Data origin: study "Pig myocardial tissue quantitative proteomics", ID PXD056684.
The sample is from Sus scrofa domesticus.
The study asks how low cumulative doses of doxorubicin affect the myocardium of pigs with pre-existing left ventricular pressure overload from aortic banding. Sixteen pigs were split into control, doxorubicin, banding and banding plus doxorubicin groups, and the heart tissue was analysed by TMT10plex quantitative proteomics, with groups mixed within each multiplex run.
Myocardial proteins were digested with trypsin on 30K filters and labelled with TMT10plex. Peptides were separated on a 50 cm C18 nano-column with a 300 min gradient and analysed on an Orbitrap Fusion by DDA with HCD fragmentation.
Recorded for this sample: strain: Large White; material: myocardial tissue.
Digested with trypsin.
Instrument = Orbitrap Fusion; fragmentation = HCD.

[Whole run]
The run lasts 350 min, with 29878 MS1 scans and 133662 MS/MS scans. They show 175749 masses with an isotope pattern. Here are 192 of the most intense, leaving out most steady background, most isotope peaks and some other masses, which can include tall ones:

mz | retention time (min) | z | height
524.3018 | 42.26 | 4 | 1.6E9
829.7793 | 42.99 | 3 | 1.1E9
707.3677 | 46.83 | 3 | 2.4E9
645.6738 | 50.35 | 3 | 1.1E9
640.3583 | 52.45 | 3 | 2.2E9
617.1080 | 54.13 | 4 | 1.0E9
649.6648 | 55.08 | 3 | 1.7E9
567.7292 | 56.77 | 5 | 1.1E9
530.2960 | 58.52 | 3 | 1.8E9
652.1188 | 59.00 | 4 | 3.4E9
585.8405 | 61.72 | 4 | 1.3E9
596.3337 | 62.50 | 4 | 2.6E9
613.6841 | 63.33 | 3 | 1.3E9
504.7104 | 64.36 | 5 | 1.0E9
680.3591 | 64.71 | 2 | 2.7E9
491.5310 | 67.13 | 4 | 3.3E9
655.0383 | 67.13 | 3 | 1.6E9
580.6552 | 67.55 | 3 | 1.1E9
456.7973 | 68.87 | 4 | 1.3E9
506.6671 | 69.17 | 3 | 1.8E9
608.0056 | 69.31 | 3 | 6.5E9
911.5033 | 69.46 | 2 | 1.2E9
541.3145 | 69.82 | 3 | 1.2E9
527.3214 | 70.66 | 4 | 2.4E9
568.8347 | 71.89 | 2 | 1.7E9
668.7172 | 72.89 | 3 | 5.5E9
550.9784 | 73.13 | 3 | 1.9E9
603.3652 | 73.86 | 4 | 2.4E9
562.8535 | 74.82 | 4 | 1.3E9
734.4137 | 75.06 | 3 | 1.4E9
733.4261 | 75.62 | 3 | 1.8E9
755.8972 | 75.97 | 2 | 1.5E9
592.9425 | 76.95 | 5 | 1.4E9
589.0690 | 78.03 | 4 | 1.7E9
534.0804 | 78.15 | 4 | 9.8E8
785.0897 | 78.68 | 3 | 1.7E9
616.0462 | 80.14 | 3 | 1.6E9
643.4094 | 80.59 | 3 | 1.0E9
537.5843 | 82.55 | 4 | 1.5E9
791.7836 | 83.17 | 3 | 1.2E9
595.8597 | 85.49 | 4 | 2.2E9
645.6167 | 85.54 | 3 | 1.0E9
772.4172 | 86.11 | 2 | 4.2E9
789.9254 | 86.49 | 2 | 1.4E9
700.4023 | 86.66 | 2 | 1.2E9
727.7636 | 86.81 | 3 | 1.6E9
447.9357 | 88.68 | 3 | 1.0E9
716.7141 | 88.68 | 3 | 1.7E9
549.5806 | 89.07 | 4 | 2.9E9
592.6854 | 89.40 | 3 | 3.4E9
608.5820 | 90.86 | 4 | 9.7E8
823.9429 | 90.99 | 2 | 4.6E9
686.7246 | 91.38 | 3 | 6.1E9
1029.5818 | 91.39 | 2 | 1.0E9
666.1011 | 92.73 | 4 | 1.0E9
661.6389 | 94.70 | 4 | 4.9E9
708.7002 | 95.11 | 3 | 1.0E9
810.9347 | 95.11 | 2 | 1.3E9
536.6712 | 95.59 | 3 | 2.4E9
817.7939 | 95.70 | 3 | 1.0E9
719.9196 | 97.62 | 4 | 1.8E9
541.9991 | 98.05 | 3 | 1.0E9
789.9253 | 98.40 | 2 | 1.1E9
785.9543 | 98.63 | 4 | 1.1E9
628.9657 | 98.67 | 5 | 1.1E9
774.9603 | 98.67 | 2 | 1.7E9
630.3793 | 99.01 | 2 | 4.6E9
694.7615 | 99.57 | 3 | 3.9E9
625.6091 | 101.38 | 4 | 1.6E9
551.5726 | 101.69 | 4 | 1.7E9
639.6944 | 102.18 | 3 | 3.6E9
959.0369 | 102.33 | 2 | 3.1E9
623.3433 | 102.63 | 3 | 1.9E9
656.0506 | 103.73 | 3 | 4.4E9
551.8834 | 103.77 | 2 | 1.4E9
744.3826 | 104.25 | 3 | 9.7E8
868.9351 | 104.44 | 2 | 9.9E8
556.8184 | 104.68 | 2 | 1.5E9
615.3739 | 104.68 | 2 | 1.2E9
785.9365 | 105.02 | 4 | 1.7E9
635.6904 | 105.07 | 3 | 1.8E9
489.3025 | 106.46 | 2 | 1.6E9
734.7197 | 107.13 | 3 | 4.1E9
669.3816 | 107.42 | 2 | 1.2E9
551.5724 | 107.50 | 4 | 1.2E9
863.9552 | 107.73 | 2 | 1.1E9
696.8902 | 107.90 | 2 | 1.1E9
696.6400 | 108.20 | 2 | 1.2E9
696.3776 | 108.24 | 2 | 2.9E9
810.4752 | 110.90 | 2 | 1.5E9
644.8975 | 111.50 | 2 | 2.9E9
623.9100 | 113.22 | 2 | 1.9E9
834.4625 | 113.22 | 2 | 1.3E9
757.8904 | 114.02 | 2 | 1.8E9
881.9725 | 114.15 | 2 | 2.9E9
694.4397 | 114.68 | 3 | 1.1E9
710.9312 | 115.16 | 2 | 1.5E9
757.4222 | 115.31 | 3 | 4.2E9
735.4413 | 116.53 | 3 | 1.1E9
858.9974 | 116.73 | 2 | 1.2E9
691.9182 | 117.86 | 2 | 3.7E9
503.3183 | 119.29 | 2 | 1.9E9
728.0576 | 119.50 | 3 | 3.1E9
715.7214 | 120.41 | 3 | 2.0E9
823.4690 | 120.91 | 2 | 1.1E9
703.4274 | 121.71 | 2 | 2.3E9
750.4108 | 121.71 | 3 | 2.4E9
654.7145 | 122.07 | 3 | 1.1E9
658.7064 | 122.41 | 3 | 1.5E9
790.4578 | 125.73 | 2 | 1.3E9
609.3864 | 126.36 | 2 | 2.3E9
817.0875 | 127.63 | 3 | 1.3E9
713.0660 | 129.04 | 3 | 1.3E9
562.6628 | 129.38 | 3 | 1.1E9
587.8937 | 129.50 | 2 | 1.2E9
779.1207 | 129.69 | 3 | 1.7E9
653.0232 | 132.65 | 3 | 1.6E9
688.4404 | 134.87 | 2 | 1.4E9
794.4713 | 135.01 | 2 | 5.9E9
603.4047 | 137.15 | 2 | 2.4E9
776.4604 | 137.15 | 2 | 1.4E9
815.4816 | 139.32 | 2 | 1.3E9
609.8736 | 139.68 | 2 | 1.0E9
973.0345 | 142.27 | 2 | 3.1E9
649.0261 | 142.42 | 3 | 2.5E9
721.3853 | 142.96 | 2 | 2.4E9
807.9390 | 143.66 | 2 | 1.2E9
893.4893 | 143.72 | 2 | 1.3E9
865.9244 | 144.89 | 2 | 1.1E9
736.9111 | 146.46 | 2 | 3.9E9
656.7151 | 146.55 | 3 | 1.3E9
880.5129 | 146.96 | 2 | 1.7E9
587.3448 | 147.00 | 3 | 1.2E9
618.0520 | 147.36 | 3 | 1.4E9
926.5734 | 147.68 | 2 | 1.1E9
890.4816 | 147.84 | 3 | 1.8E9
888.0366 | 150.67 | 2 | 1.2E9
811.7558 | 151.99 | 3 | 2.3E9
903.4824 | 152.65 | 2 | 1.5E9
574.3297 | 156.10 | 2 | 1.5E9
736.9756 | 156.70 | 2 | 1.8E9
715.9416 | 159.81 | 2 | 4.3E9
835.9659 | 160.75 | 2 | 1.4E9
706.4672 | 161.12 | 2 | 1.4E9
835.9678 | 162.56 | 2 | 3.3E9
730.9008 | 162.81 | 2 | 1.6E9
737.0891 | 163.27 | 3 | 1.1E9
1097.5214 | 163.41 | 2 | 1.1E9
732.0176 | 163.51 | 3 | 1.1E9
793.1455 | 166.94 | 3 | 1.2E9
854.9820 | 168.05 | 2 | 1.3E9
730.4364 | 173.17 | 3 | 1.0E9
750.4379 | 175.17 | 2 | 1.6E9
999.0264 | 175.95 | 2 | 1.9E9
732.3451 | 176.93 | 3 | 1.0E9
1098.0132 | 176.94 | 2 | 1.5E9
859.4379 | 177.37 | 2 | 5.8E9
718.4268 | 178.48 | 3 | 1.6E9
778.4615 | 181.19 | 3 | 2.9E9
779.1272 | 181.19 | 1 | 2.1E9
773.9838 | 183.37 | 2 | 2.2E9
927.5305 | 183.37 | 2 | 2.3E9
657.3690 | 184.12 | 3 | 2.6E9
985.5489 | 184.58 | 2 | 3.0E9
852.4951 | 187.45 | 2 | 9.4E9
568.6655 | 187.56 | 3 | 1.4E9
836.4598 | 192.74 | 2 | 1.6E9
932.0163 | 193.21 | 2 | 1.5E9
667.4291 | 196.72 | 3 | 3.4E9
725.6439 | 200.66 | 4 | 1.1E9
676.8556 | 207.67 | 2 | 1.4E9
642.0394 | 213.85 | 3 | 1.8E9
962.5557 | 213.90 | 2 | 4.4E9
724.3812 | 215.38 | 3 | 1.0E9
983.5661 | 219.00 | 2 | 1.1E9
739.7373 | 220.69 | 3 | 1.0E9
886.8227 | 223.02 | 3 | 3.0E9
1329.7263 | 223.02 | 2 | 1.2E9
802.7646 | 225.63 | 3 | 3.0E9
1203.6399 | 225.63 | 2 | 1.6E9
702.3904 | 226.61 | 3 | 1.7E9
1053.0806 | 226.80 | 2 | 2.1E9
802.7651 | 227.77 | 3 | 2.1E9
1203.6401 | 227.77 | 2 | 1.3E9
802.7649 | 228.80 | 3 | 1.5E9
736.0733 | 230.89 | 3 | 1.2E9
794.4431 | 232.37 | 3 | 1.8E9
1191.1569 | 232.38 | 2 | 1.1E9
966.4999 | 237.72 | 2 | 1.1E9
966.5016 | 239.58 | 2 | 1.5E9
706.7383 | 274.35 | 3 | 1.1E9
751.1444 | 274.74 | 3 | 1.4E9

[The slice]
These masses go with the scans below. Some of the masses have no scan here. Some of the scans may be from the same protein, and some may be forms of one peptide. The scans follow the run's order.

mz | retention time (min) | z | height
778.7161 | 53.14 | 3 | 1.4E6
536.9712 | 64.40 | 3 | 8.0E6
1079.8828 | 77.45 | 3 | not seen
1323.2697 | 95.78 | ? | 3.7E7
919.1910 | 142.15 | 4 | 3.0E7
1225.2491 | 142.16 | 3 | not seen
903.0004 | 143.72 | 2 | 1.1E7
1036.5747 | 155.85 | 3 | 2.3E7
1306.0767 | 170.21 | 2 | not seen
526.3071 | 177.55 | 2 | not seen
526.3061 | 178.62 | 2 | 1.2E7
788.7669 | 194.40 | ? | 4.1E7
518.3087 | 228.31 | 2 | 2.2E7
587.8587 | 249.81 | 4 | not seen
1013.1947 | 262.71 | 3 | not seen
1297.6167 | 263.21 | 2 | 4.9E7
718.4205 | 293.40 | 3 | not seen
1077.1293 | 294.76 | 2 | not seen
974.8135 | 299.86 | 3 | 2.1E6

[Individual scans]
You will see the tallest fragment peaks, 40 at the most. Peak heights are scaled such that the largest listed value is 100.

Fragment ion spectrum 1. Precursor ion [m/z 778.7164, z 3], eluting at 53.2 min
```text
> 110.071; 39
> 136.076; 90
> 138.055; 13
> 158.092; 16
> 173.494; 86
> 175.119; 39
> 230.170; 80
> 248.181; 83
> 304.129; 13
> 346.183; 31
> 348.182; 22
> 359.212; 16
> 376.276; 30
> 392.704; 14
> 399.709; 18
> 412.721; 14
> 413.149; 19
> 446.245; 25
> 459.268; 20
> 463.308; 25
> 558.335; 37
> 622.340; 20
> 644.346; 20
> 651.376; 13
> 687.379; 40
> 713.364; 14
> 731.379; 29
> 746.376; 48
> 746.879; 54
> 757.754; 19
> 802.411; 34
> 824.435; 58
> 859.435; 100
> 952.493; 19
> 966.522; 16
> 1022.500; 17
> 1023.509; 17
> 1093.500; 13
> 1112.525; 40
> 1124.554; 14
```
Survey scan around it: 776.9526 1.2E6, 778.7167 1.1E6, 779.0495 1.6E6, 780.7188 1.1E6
Ions assigned:
  110.07 immonium H
  136.08 immonium Y
  158.09 y1-NH3
  175.12 y1
  230.17 intact tag
  346.18 y4
  359.21 b1
  412.72 y8^2
  446.25 b2
  459.27 y5
  558.34 y6
  644.35 b4
  687.38 y7
  713.36 b5-H2O
  731.38 b5
  802.41 b6
  824.44 y8
  859.44 b7
  952.49 y9
  1022.50 b8
  1023.51 b8 M+1
  1112.53 y10
Ranking:
- [TMT6plex]-ESPTSAGYTVC[Carbamidomethyl]QHEVLGGGR | high
Source protein: Myosin light chain kinase 3 (MYLK3, A0A4X1TUB2)

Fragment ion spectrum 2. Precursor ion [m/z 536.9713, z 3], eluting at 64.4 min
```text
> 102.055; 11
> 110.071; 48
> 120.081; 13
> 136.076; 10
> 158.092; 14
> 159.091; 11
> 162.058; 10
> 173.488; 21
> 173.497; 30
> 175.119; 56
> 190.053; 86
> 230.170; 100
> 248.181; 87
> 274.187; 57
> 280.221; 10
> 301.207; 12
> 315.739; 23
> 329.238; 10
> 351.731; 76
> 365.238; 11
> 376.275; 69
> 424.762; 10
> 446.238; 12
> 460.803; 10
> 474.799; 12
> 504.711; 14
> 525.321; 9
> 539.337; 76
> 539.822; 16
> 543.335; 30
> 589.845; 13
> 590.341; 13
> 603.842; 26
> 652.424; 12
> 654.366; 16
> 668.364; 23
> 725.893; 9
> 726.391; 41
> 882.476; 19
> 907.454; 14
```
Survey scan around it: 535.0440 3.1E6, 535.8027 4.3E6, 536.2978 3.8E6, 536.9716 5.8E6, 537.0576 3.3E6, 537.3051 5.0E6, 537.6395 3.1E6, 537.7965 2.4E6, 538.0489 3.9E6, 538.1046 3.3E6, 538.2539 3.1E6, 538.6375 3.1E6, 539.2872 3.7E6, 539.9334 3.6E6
Ions assigned:
  102.06 immonium E
  120.08 immonium F
  158.09 y1-NH3
  175.12 y1
  230.17 intact tag
  274.19 y2
  351.73 b2^2
  474.80 b4^2
  603.84 b6^2
  668.36 b7^2
  907.45 y7
Ranking:
- [TMT6plex]-K[TMT6plex]DVFEEEVR | high
Source protein: Lamin-B2 (A0A8D1BXB3)

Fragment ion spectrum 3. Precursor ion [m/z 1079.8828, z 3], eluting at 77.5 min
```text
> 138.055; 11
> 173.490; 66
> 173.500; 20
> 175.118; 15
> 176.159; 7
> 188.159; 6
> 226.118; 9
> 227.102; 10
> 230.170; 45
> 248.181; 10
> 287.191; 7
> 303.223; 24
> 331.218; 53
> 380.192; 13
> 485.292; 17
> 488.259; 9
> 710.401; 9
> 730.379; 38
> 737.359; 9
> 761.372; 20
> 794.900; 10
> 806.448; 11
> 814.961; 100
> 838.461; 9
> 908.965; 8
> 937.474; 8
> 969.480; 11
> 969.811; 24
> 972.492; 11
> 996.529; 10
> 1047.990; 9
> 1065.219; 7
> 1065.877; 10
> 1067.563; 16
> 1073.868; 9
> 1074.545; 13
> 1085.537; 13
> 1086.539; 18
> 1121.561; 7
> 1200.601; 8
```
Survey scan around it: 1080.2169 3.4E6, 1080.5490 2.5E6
Ions assigned:
  175.12 y1
  230.17 intact tag
  303.22 a1
  331.22 b1
  380.19 internal-PGPQ
  485.29 b3
  488.26 y6
  710.40 b5
  730.38 y12^2
  761.37 y8
  794.90 y13^2
  838.46 b6
  969.48 y27^3
  969.81 y27^3 M+1
  972.49 y17^2
  996.53 b8
  1067.56 b9
  1073.87 p-NH3^3
  1085.54 y19^2
Ranking:
- [TMT6plex]-TPGPQQGTAPEAGNLEPEK[TMT6plex]DC[Carbamidomethyl]IAGGAGR via the M+1 peak | fairly high
Source protein: Myosin light chain kinase 3 (MYLK3, A0A4X1TUB2)

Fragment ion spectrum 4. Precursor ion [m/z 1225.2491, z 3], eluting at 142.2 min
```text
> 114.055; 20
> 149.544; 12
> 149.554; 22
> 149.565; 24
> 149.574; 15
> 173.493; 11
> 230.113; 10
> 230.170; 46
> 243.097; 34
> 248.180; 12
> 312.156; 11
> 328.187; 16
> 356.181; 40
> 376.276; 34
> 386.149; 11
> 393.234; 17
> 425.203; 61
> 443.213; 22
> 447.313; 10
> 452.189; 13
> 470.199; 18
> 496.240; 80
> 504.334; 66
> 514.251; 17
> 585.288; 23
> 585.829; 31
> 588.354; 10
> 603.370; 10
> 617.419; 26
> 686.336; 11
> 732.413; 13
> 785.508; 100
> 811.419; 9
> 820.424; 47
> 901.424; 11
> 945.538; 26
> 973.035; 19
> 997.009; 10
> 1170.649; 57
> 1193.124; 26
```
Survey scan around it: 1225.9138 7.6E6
Ions assigned:
  114.06 b1
  230.11 internal-TQ
  230.17 intact tag
  243.10 b2
  328.19 a3
  356.18 b3
  376.28 y1
  386.15 internal-PGAC[Carbamidomethyl]
  425.20 b4-H2O
  443.21 b4
  447.31 y2
  496.24 b5-H2O
  504.33 y3
  514.25 b5
  585.29 b6
  585.83 y10^2
  617.42 y4
  686.34 b7
  785.51 y6
  811.42 y17-H2O^2
  820.42 y17^2
  901.42 b9
  945.54 y7
  1170.65 y10
Ranking:
- [Acetyl]-AELSAATQSPSVSSSSGAESSAPGGGGGSPGAC[Carbamidomethyl]PALGAK[TMT6plex] | fairly high
Source protein: Reticulon (A0A4X1VI57)

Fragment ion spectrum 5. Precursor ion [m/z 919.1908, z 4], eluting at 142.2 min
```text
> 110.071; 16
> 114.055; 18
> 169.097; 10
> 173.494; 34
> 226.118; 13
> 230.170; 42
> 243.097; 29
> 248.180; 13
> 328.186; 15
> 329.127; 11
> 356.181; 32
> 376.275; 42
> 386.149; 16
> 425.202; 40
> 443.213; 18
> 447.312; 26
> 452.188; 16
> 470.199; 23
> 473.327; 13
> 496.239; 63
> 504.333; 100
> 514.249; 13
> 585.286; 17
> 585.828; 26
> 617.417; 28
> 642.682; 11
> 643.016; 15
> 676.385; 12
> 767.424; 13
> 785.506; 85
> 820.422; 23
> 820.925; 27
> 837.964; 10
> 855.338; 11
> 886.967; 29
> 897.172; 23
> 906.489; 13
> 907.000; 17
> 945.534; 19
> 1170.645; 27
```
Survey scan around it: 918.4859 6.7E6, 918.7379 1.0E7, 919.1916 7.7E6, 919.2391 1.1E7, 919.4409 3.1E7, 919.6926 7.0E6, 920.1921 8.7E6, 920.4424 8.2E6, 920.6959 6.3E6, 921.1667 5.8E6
The same neutral mass as scan 4, at another charge and at about the same time. Recurring here: that scan's y2, y3, y4, y6, y7, y10, y10^2 and y17^2.
Ions assigned:
  114.06 b1
  169.10 internal-AP
  226.12 internal-APG
  230.17 intact tag
  243.10 b2
  328.19 a3
  329.13 internal-AC[Carbamidomethyl]P
  356.18 b3
  376.28 y1
  386.15 internal-PGAC[Carbamidomethyl]
  425.20 b4-H2O
  443.21 b4
  447.31 y2
  496.24 b5-H2O
  504.33 y3
  514.25 b5
  585.29 b6
  585.83 y10^2
  617.42 y4
  785.51 y6
  820.42 y17^2
  820.93 y17^2 M+1
  945.53 y7
  1170.65 y10
Ranking:
- [Acetyl]-AELSAATQSPSVSSSSGAESSAPGGGGGSPGAC[Carbamidomethyl]PALGAK[TMT6plex] | fairly high
Source protein: Reticulon (A0A4X1VI57)

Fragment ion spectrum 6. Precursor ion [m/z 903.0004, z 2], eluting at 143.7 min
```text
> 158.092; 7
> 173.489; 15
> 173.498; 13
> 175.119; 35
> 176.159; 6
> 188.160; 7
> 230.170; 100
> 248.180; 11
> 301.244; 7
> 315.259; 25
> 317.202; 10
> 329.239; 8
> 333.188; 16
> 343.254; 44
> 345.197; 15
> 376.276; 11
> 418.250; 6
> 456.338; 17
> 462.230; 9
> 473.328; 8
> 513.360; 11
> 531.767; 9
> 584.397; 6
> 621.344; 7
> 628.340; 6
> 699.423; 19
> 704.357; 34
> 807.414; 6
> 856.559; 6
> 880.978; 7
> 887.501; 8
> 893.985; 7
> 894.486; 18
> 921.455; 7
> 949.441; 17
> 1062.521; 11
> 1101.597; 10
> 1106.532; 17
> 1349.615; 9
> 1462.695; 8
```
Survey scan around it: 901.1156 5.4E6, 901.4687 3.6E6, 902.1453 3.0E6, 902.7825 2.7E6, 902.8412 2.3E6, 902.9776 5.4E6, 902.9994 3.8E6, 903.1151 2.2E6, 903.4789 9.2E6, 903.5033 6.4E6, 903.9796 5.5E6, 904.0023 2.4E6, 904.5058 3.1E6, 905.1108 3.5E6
Ions assigned:
  158.09 y1-NH3
  175.12 y1
  230.17 intact tag
  317.20 b1
  418.25 b2
  856.56 y8
  893.99 p-H2O^2
  894.49 p-NH3^2
  949.44 b7
  1062.52 b8
Ranking:
- [TMT6plex]-STSNNSELLSALALR | fairly high
Source protein: Transmembrane protein 143 (TMEM143, A0A4X1W0R6)
Looks chimeric with: [TMT6plex]-ILGADTSVDLEETGR/2 at m/z 902.98, with y3 333.19, b2 456.34, y4 462.23, b3 513.36, b4 584.40, b5 699.42, y6 704.36, b7 887.50, b9 1101.60, y10 1106.53, y13 1349.62, y14 1462.70

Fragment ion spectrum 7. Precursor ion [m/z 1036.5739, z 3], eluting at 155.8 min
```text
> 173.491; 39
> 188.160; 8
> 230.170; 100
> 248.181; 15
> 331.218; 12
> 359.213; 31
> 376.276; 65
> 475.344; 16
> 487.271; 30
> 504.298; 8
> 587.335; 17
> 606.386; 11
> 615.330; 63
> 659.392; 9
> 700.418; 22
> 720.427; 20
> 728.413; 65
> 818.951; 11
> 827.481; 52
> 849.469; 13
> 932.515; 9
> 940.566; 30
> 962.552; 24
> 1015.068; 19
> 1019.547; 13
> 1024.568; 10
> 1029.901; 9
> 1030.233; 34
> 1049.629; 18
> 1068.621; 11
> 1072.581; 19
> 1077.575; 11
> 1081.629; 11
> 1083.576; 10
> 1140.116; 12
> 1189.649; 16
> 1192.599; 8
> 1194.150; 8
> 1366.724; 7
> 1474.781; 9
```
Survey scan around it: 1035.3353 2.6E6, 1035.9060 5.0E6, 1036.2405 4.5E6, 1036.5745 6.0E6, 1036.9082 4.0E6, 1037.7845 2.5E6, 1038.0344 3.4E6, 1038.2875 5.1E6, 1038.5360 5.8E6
Ions assigned: no assignments
Ranking: none found
Seems to contain ions of: [TMT6plex]-EQQIVIQSSGGLSK[TMT6plex]DDIENMVK[TMT6plex]/3 at m/z 1035.91, with y1 376.28, y2 475.34, b2 487.27, y3 606.39, b3 615.33, y4 720.43, b4 728.41, b5 827.48, y5 849.47, b6 940.57, y6 962.55, b7 1068.62, y7 1077.58

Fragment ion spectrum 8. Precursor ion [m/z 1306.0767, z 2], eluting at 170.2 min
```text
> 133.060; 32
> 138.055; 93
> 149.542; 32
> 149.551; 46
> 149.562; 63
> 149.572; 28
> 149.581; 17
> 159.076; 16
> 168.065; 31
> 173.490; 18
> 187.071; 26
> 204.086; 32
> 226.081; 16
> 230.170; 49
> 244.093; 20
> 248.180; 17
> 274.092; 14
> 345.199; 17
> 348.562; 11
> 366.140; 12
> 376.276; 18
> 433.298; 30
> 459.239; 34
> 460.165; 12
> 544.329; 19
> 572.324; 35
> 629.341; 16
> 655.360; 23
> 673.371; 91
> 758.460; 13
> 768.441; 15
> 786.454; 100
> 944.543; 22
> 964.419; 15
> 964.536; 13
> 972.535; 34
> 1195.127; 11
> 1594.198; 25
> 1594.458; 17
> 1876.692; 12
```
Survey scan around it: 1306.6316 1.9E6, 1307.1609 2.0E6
Ions assigned:
  133.06 y1
  230.17 intact tag
  244.09 y2-H2O
  345.20 b1
  459.24 b2
  544.33 a3
  572.32 b3
  655.36 b4-H2O
  673.37 b4
  758.46 a5
  768.44 b5-H2O
  786.45 b5
  944.54 a6
  972.54 b6
Ranking:
- [TMT6plex]-DNLTLWTSENQGDEGDTGEGEN via the M+1 peak | fairly high
Source protein: Tyrosine 3-monooxygenase/tryptophan 5-monooxygenase activation protein, beta (YWHAB, A0A0B8RVD2)

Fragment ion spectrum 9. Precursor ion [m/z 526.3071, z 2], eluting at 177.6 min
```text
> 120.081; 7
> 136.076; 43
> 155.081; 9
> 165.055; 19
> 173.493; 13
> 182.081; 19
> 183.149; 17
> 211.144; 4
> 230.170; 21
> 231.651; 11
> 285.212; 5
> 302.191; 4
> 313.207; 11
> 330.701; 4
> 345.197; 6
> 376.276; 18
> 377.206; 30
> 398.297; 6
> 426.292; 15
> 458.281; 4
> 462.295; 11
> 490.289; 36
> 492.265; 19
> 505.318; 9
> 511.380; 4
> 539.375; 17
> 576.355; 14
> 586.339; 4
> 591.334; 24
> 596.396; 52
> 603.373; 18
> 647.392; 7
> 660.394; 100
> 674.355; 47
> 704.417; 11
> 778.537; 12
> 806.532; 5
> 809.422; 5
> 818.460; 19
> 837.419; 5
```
Ions assigned:
  136.08 immonium Y
  182.08 y1
  230.17 intact tag
  377.21 b1
  426.29 b2-CH4SO
  462.30 a2
  490.29 b2
  539.38 b3-CH4SO
  596.40 b4-CH4SO
  603.37 b3
  660.39 b4
  806.53 b6-CH4SO
Ranking:
- [TMT6plex]-M[Oxidation]ILGPLY | high
Source protein: NADH-ubiquinone oxidoreductase chain 4 (MT-ND4, O79881)

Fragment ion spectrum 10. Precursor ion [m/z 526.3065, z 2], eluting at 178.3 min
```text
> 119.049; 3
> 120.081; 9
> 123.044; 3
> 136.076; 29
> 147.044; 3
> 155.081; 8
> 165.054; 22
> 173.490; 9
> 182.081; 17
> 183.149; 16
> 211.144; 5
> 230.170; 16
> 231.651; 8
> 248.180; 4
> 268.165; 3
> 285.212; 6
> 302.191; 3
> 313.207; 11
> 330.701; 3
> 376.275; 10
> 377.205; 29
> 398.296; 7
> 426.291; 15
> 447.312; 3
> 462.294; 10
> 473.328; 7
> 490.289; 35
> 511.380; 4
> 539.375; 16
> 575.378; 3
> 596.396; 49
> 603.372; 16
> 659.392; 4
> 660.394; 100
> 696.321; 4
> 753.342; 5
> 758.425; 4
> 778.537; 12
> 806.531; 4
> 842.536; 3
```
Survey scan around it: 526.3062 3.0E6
Same precursor as scan 9. Shared peaks include scan 9's b1, b2, b3, b4 and y1.
Ions assigned:
  136.08 immonium Y
  155.08 internal-GP
  182.08 y1
  183.15 internal-PL-CO
  211.14 internal-PL
  230.17 intact tag
  268.17 internal-LGP
  377.21 b1
  426.29 b2-CH4SO
  462.29 a2
  490.29 b2
  539.38 b3-CH4SO
  575.38 a3
  596.40 b4-CH4SO
  603.37 b3
  660.39 b4
  806.53 b6-CH4SO
Ranking:
- [TMT6plex]-M[Oxidation]ILGPLY | high
Source protein: NADH-ubiquinone oxidoreductase chain 4 (MT-ND4, O79881)

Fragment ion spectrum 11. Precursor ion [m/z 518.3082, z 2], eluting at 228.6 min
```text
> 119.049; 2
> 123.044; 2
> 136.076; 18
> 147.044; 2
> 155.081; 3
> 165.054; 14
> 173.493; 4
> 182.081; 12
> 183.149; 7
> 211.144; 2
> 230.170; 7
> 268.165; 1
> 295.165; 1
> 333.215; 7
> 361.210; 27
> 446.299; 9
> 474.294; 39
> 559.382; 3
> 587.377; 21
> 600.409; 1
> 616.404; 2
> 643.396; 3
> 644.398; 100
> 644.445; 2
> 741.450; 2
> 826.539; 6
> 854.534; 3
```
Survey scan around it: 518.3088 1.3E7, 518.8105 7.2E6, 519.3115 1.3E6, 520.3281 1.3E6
Relative to scan 10, the neutral mass is about 16.00 Da lighter. The peaks in common include that scan's y1. Moved by the same mass: scan 10's b1 to 361.21, b2 to 474.29, b3 to 587.38, b4 to 644.40.
Ions assigned:
  136.08 immonium Y
  155.08 internal-GP
  182.08 y1
  183.15 internal-PL-CO
  211.14 internal-PL
  230.17 intact tag
  268.17 internal-LGP
  295.17 y2
  333.22 a1
  361.21 b1
  446.30 a2
  474.29 b2
  559.38 a3
  587.38 b3
  616.40 a4
  644.40 b4
  741.45 b5
  826.54 a6
  854.53 b6
Ranking:
- [TMT6plex]-MILGPLY | high
Source protein: NADH-ubiquinone oxidoreductase chain 4 (MT-ND4, O79881)

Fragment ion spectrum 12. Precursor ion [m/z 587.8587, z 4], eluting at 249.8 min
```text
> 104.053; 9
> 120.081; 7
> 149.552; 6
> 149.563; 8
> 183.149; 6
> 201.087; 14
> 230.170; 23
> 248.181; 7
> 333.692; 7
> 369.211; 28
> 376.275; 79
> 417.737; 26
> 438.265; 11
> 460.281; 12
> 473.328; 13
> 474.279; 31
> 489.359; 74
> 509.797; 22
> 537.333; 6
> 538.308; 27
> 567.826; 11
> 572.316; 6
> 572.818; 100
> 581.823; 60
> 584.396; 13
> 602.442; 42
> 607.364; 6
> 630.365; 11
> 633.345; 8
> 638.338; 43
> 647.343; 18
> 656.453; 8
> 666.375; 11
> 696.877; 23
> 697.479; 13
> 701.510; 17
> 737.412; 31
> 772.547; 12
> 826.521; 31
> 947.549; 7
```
Ions assigned:
  104.05 immonium M
  201.09 internal-EA
  230.17 intact tag
  333.69 b4^2
  369.21 b5^2
  376.28 y1
  417.74 b6^2
  438.27 b2
  474.28 b7^2
  489.36 y2
  509.80 b8^2
  537.33 b3
  538.31 b9^2
  572.82 b10-H2O^2
  581.82 b10^2
  602.44 y3
  638.34 b11-H2O^2
  647.34 b11^2
  666.38 b4
  696.88 b12^2
  701.51 y4
  737.41 b5
  772.55 y5
  947.55 b7
Ranking:
- [TMT6plex]-AHVEAPIAGSMVLAAVLLK[TMT6plex] | high
Source protein: NADH-ubiquinone oxidoreductase chain 4 (MT-ND4, O79881)

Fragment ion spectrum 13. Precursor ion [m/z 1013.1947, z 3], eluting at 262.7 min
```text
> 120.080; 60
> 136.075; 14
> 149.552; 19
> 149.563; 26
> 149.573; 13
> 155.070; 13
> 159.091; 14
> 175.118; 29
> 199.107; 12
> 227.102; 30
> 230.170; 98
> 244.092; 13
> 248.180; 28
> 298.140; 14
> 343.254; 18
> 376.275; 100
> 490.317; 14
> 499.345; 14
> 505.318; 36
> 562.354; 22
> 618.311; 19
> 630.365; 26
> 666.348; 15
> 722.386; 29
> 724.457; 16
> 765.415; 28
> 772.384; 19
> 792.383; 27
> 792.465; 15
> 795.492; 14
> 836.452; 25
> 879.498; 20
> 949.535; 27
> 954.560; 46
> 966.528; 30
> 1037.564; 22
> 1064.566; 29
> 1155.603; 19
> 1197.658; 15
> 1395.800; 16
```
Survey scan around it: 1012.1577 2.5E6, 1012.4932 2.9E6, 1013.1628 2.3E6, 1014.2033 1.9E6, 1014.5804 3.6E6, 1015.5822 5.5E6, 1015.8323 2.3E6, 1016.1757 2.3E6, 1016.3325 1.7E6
Ions assigned:
  159.09 immonium W
  175.12 y1
  230.17 intact tag
  499.35 b3
  724.46 b6
  795.49 b7
  954.56 y8
  1155.60 b10
  1197.66 y10
Ranking:
- [TMT6plex]-VLGPAGAEC[Carbamidomethyl]APTADTQAGWPEVLELVR via the M+1 peak | fairly high
Source protein: Myosin light chain kinase 3 (MYLK3, A0A4X1TUB2)

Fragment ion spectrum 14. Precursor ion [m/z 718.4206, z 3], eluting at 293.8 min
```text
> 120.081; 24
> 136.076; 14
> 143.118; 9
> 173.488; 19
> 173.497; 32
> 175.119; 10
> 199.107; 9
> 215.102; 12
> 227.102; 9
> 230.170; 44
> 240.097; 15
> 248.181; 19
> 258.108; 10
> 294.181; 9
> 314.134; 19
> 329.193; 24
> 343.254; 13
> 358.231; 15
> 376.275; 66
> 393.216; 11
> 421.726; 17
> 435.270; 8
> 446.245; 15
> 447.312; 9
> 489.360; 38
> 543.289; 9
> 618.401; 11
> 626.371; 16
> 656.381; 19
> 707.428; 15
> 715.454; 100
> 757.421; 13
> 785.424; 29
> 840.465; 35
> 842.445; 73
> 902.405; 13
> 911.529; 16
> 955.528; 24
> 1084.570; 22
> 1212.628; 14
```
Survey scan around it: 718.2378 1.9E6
Ions assigned:
  199.11 internal-TP
  227.10 internal-PE
  230.17 intact tag
  240.10 internal-EQ-H2O
  258.11 internal-EQ
  358.23 y4^2
  376.28 y1
  446.25 b2
  489.36 y2
  618.40 y3
  656.38 b4
  715.45 y4
  785.42 b5
  842.45 b6
  955.53 b7
  1084.57 b8
  1212.63 b9
Ranking:
- [TMT6plex]-DTPLEGLEQLLPELK[TMT6plex] | high
Source protein: Transmembrane protein 143 (TMEM143, A0A4X1W0R6)

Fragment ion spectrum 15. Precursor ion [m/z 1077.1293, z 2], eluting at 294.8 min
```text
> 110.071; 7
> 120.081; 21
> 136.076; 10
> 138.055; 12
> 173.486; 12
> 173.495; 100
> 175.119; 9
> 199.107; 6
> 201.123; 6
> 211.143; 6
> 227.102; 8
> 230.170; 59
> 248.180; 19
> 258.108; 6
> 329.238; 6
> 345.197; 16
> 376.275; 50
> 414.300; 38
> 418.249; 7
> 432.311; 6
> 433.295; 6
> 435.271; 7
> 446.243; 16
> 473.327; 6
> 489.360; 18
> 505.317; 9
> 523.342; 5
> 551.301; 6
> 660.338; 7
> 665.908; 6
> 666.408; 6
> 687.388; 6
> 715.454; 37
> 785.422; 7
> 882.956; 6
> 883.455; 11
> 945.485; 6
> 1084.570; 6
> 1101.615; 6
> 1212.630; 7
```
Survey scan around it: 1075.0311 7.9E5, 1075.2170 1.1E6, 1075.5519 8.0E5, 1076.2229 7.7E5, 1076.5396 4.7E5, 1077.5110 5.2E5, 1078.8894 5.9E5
The same neutral mass as scan 14, in a different charge state. The peaks in common include that scan's b2, b5, b8, b9, y1, y2 and y4.
Ions assigned:
  230.17 intact tag
  345.20 b1
  376.28 y1
  418.25 a2
  446.24 b2
  489.36 y2
  715.45 y4
  785.42 b5
  1084.57 b8
  1212.63 b9
Ranking:
- [TMT6plex]-DTPLEGLEQLLPELK[TMT6plex] | high
Source protein: Transmembrane protein 143 (TMEM143, A0A4X1W0R6)

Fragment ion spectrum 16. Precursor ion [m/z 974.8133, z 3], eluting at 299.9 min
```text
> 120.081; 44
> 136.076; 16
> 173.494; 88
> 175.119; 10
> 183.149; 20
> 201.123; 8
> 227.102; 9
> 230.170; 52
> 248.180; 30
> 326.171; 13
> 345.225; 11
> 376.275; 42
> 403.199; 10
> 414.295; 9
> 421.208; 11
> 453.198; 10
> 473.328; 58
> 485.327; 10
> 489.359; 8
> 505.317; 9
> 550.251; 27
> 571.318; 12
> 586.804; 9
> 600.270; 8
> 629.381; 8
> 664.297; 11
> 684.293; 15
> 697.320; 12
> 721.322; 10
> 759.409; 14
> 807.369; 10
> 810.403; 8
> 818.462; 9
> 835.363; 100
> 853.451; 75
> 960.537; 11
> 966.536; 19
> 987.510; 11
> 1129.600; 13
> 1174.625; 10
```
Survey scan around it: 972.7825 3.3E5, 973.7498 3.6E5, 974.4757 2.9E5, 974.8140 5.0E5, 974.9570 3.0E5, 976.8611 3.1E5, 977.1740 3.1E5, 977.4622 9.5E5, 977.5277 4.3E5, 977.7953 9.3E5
Ions assigned: no assignments
Ranking: unknown

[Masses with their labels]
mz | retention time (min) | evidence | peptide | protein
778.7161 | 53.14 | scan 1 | [TMT6plex]-ESPTSAGYTVC[Carbamidomethyl]QHEVLGGGR | MYLK3
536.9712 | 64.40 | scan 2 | [TMT6plex]-K[TMT6plex]DVFEEEVR | Lamin-B2 (A0A8D1BXB3)
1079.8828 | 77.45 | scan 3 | [TMT6plex]-TPGPQQGTAPEAGNLEPEK[TMT6plex]DC[Carbamidomethyl]IAGGAGR via the M+1 peak | MYLK3
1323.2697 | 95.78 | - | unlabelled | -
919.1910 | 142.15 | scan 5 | [Acetyl]-AELSAATQSPSVSSSSGAESSAPGGGGGSPGAC[Carbamidomethyl]PALGAK[TMT6plex] | Reticulon (A0A4X1VI57)
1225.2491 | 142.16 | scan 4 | [Acetyl]-AELSAATQSPSVSSSSGAESSAPGGGGGSPGAC[Carbamidomethyl]PALGAK[TMT6plex] | Reticulon (A0A4X1VI57)
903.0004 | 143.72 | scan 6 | [TMT6plex]-STSNNSELLSALALR | TMEM143
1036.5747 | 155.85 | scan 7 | unlabelled | -
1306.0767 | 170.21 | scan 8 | [TMT6plex]-DNLTLWTSENQGDEGDTGEGEN via the M+1 peak | YWHAB
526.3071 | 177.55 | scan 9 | [TMT6plex]-M[Oxidation]ILGPLY | MT-ND4
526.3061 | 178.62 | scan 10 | [TMT6plex]-M[Oxidation]ILGPLY | MT-ND4
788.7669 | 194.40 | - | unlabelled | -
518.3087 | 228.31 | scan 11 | [TMT6plex]-MILGPLY | MT-ND4
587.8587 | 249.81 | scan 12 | [TMT6plex]-AHVEAPIAGSMVLAAVLLK[TMT6plex] | MT-ND4
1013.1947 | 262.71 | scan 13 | [TMT6plex]-VLGPAGAEC[Carbamidomethyl]APTADTQAGWPEVLELVR via the M+1 peak | MYLK3
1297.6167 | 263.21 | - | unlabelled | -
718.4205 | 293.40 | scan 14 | [TMT6plex]-DTPLEGLEQLLPELK[TMT6plex] | TMEM143
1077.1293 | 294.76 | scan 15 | [TMT6plex]-DTPLEGLEQLLPELK[TMT6plex] | TMEM143
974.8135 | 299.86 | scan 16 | unlabelled | -

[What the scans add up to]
- Scans 1, 3 and 13: 3 peptides of Myosin light chain kinase 3 (MYLK3, A0A4X1TUB2). These scans cover residues 72-98, 420-447 and 484-503 of its 797 residues.
- Scans 6, 14 and 15: 2 peptides of Transmembrane protein 143 (TMEM143, A0A4X1W0R6). These scans cover residues 333-347 and 423-437 of its 534 residues.
- Scans 9, 10, 11 and 12: 2 peptides of NADH-ubiquinone oxidoreductase chain 4 (MT-ND4, O79881). These scans cover residues 219-237 and 453-459 of its 459 residues.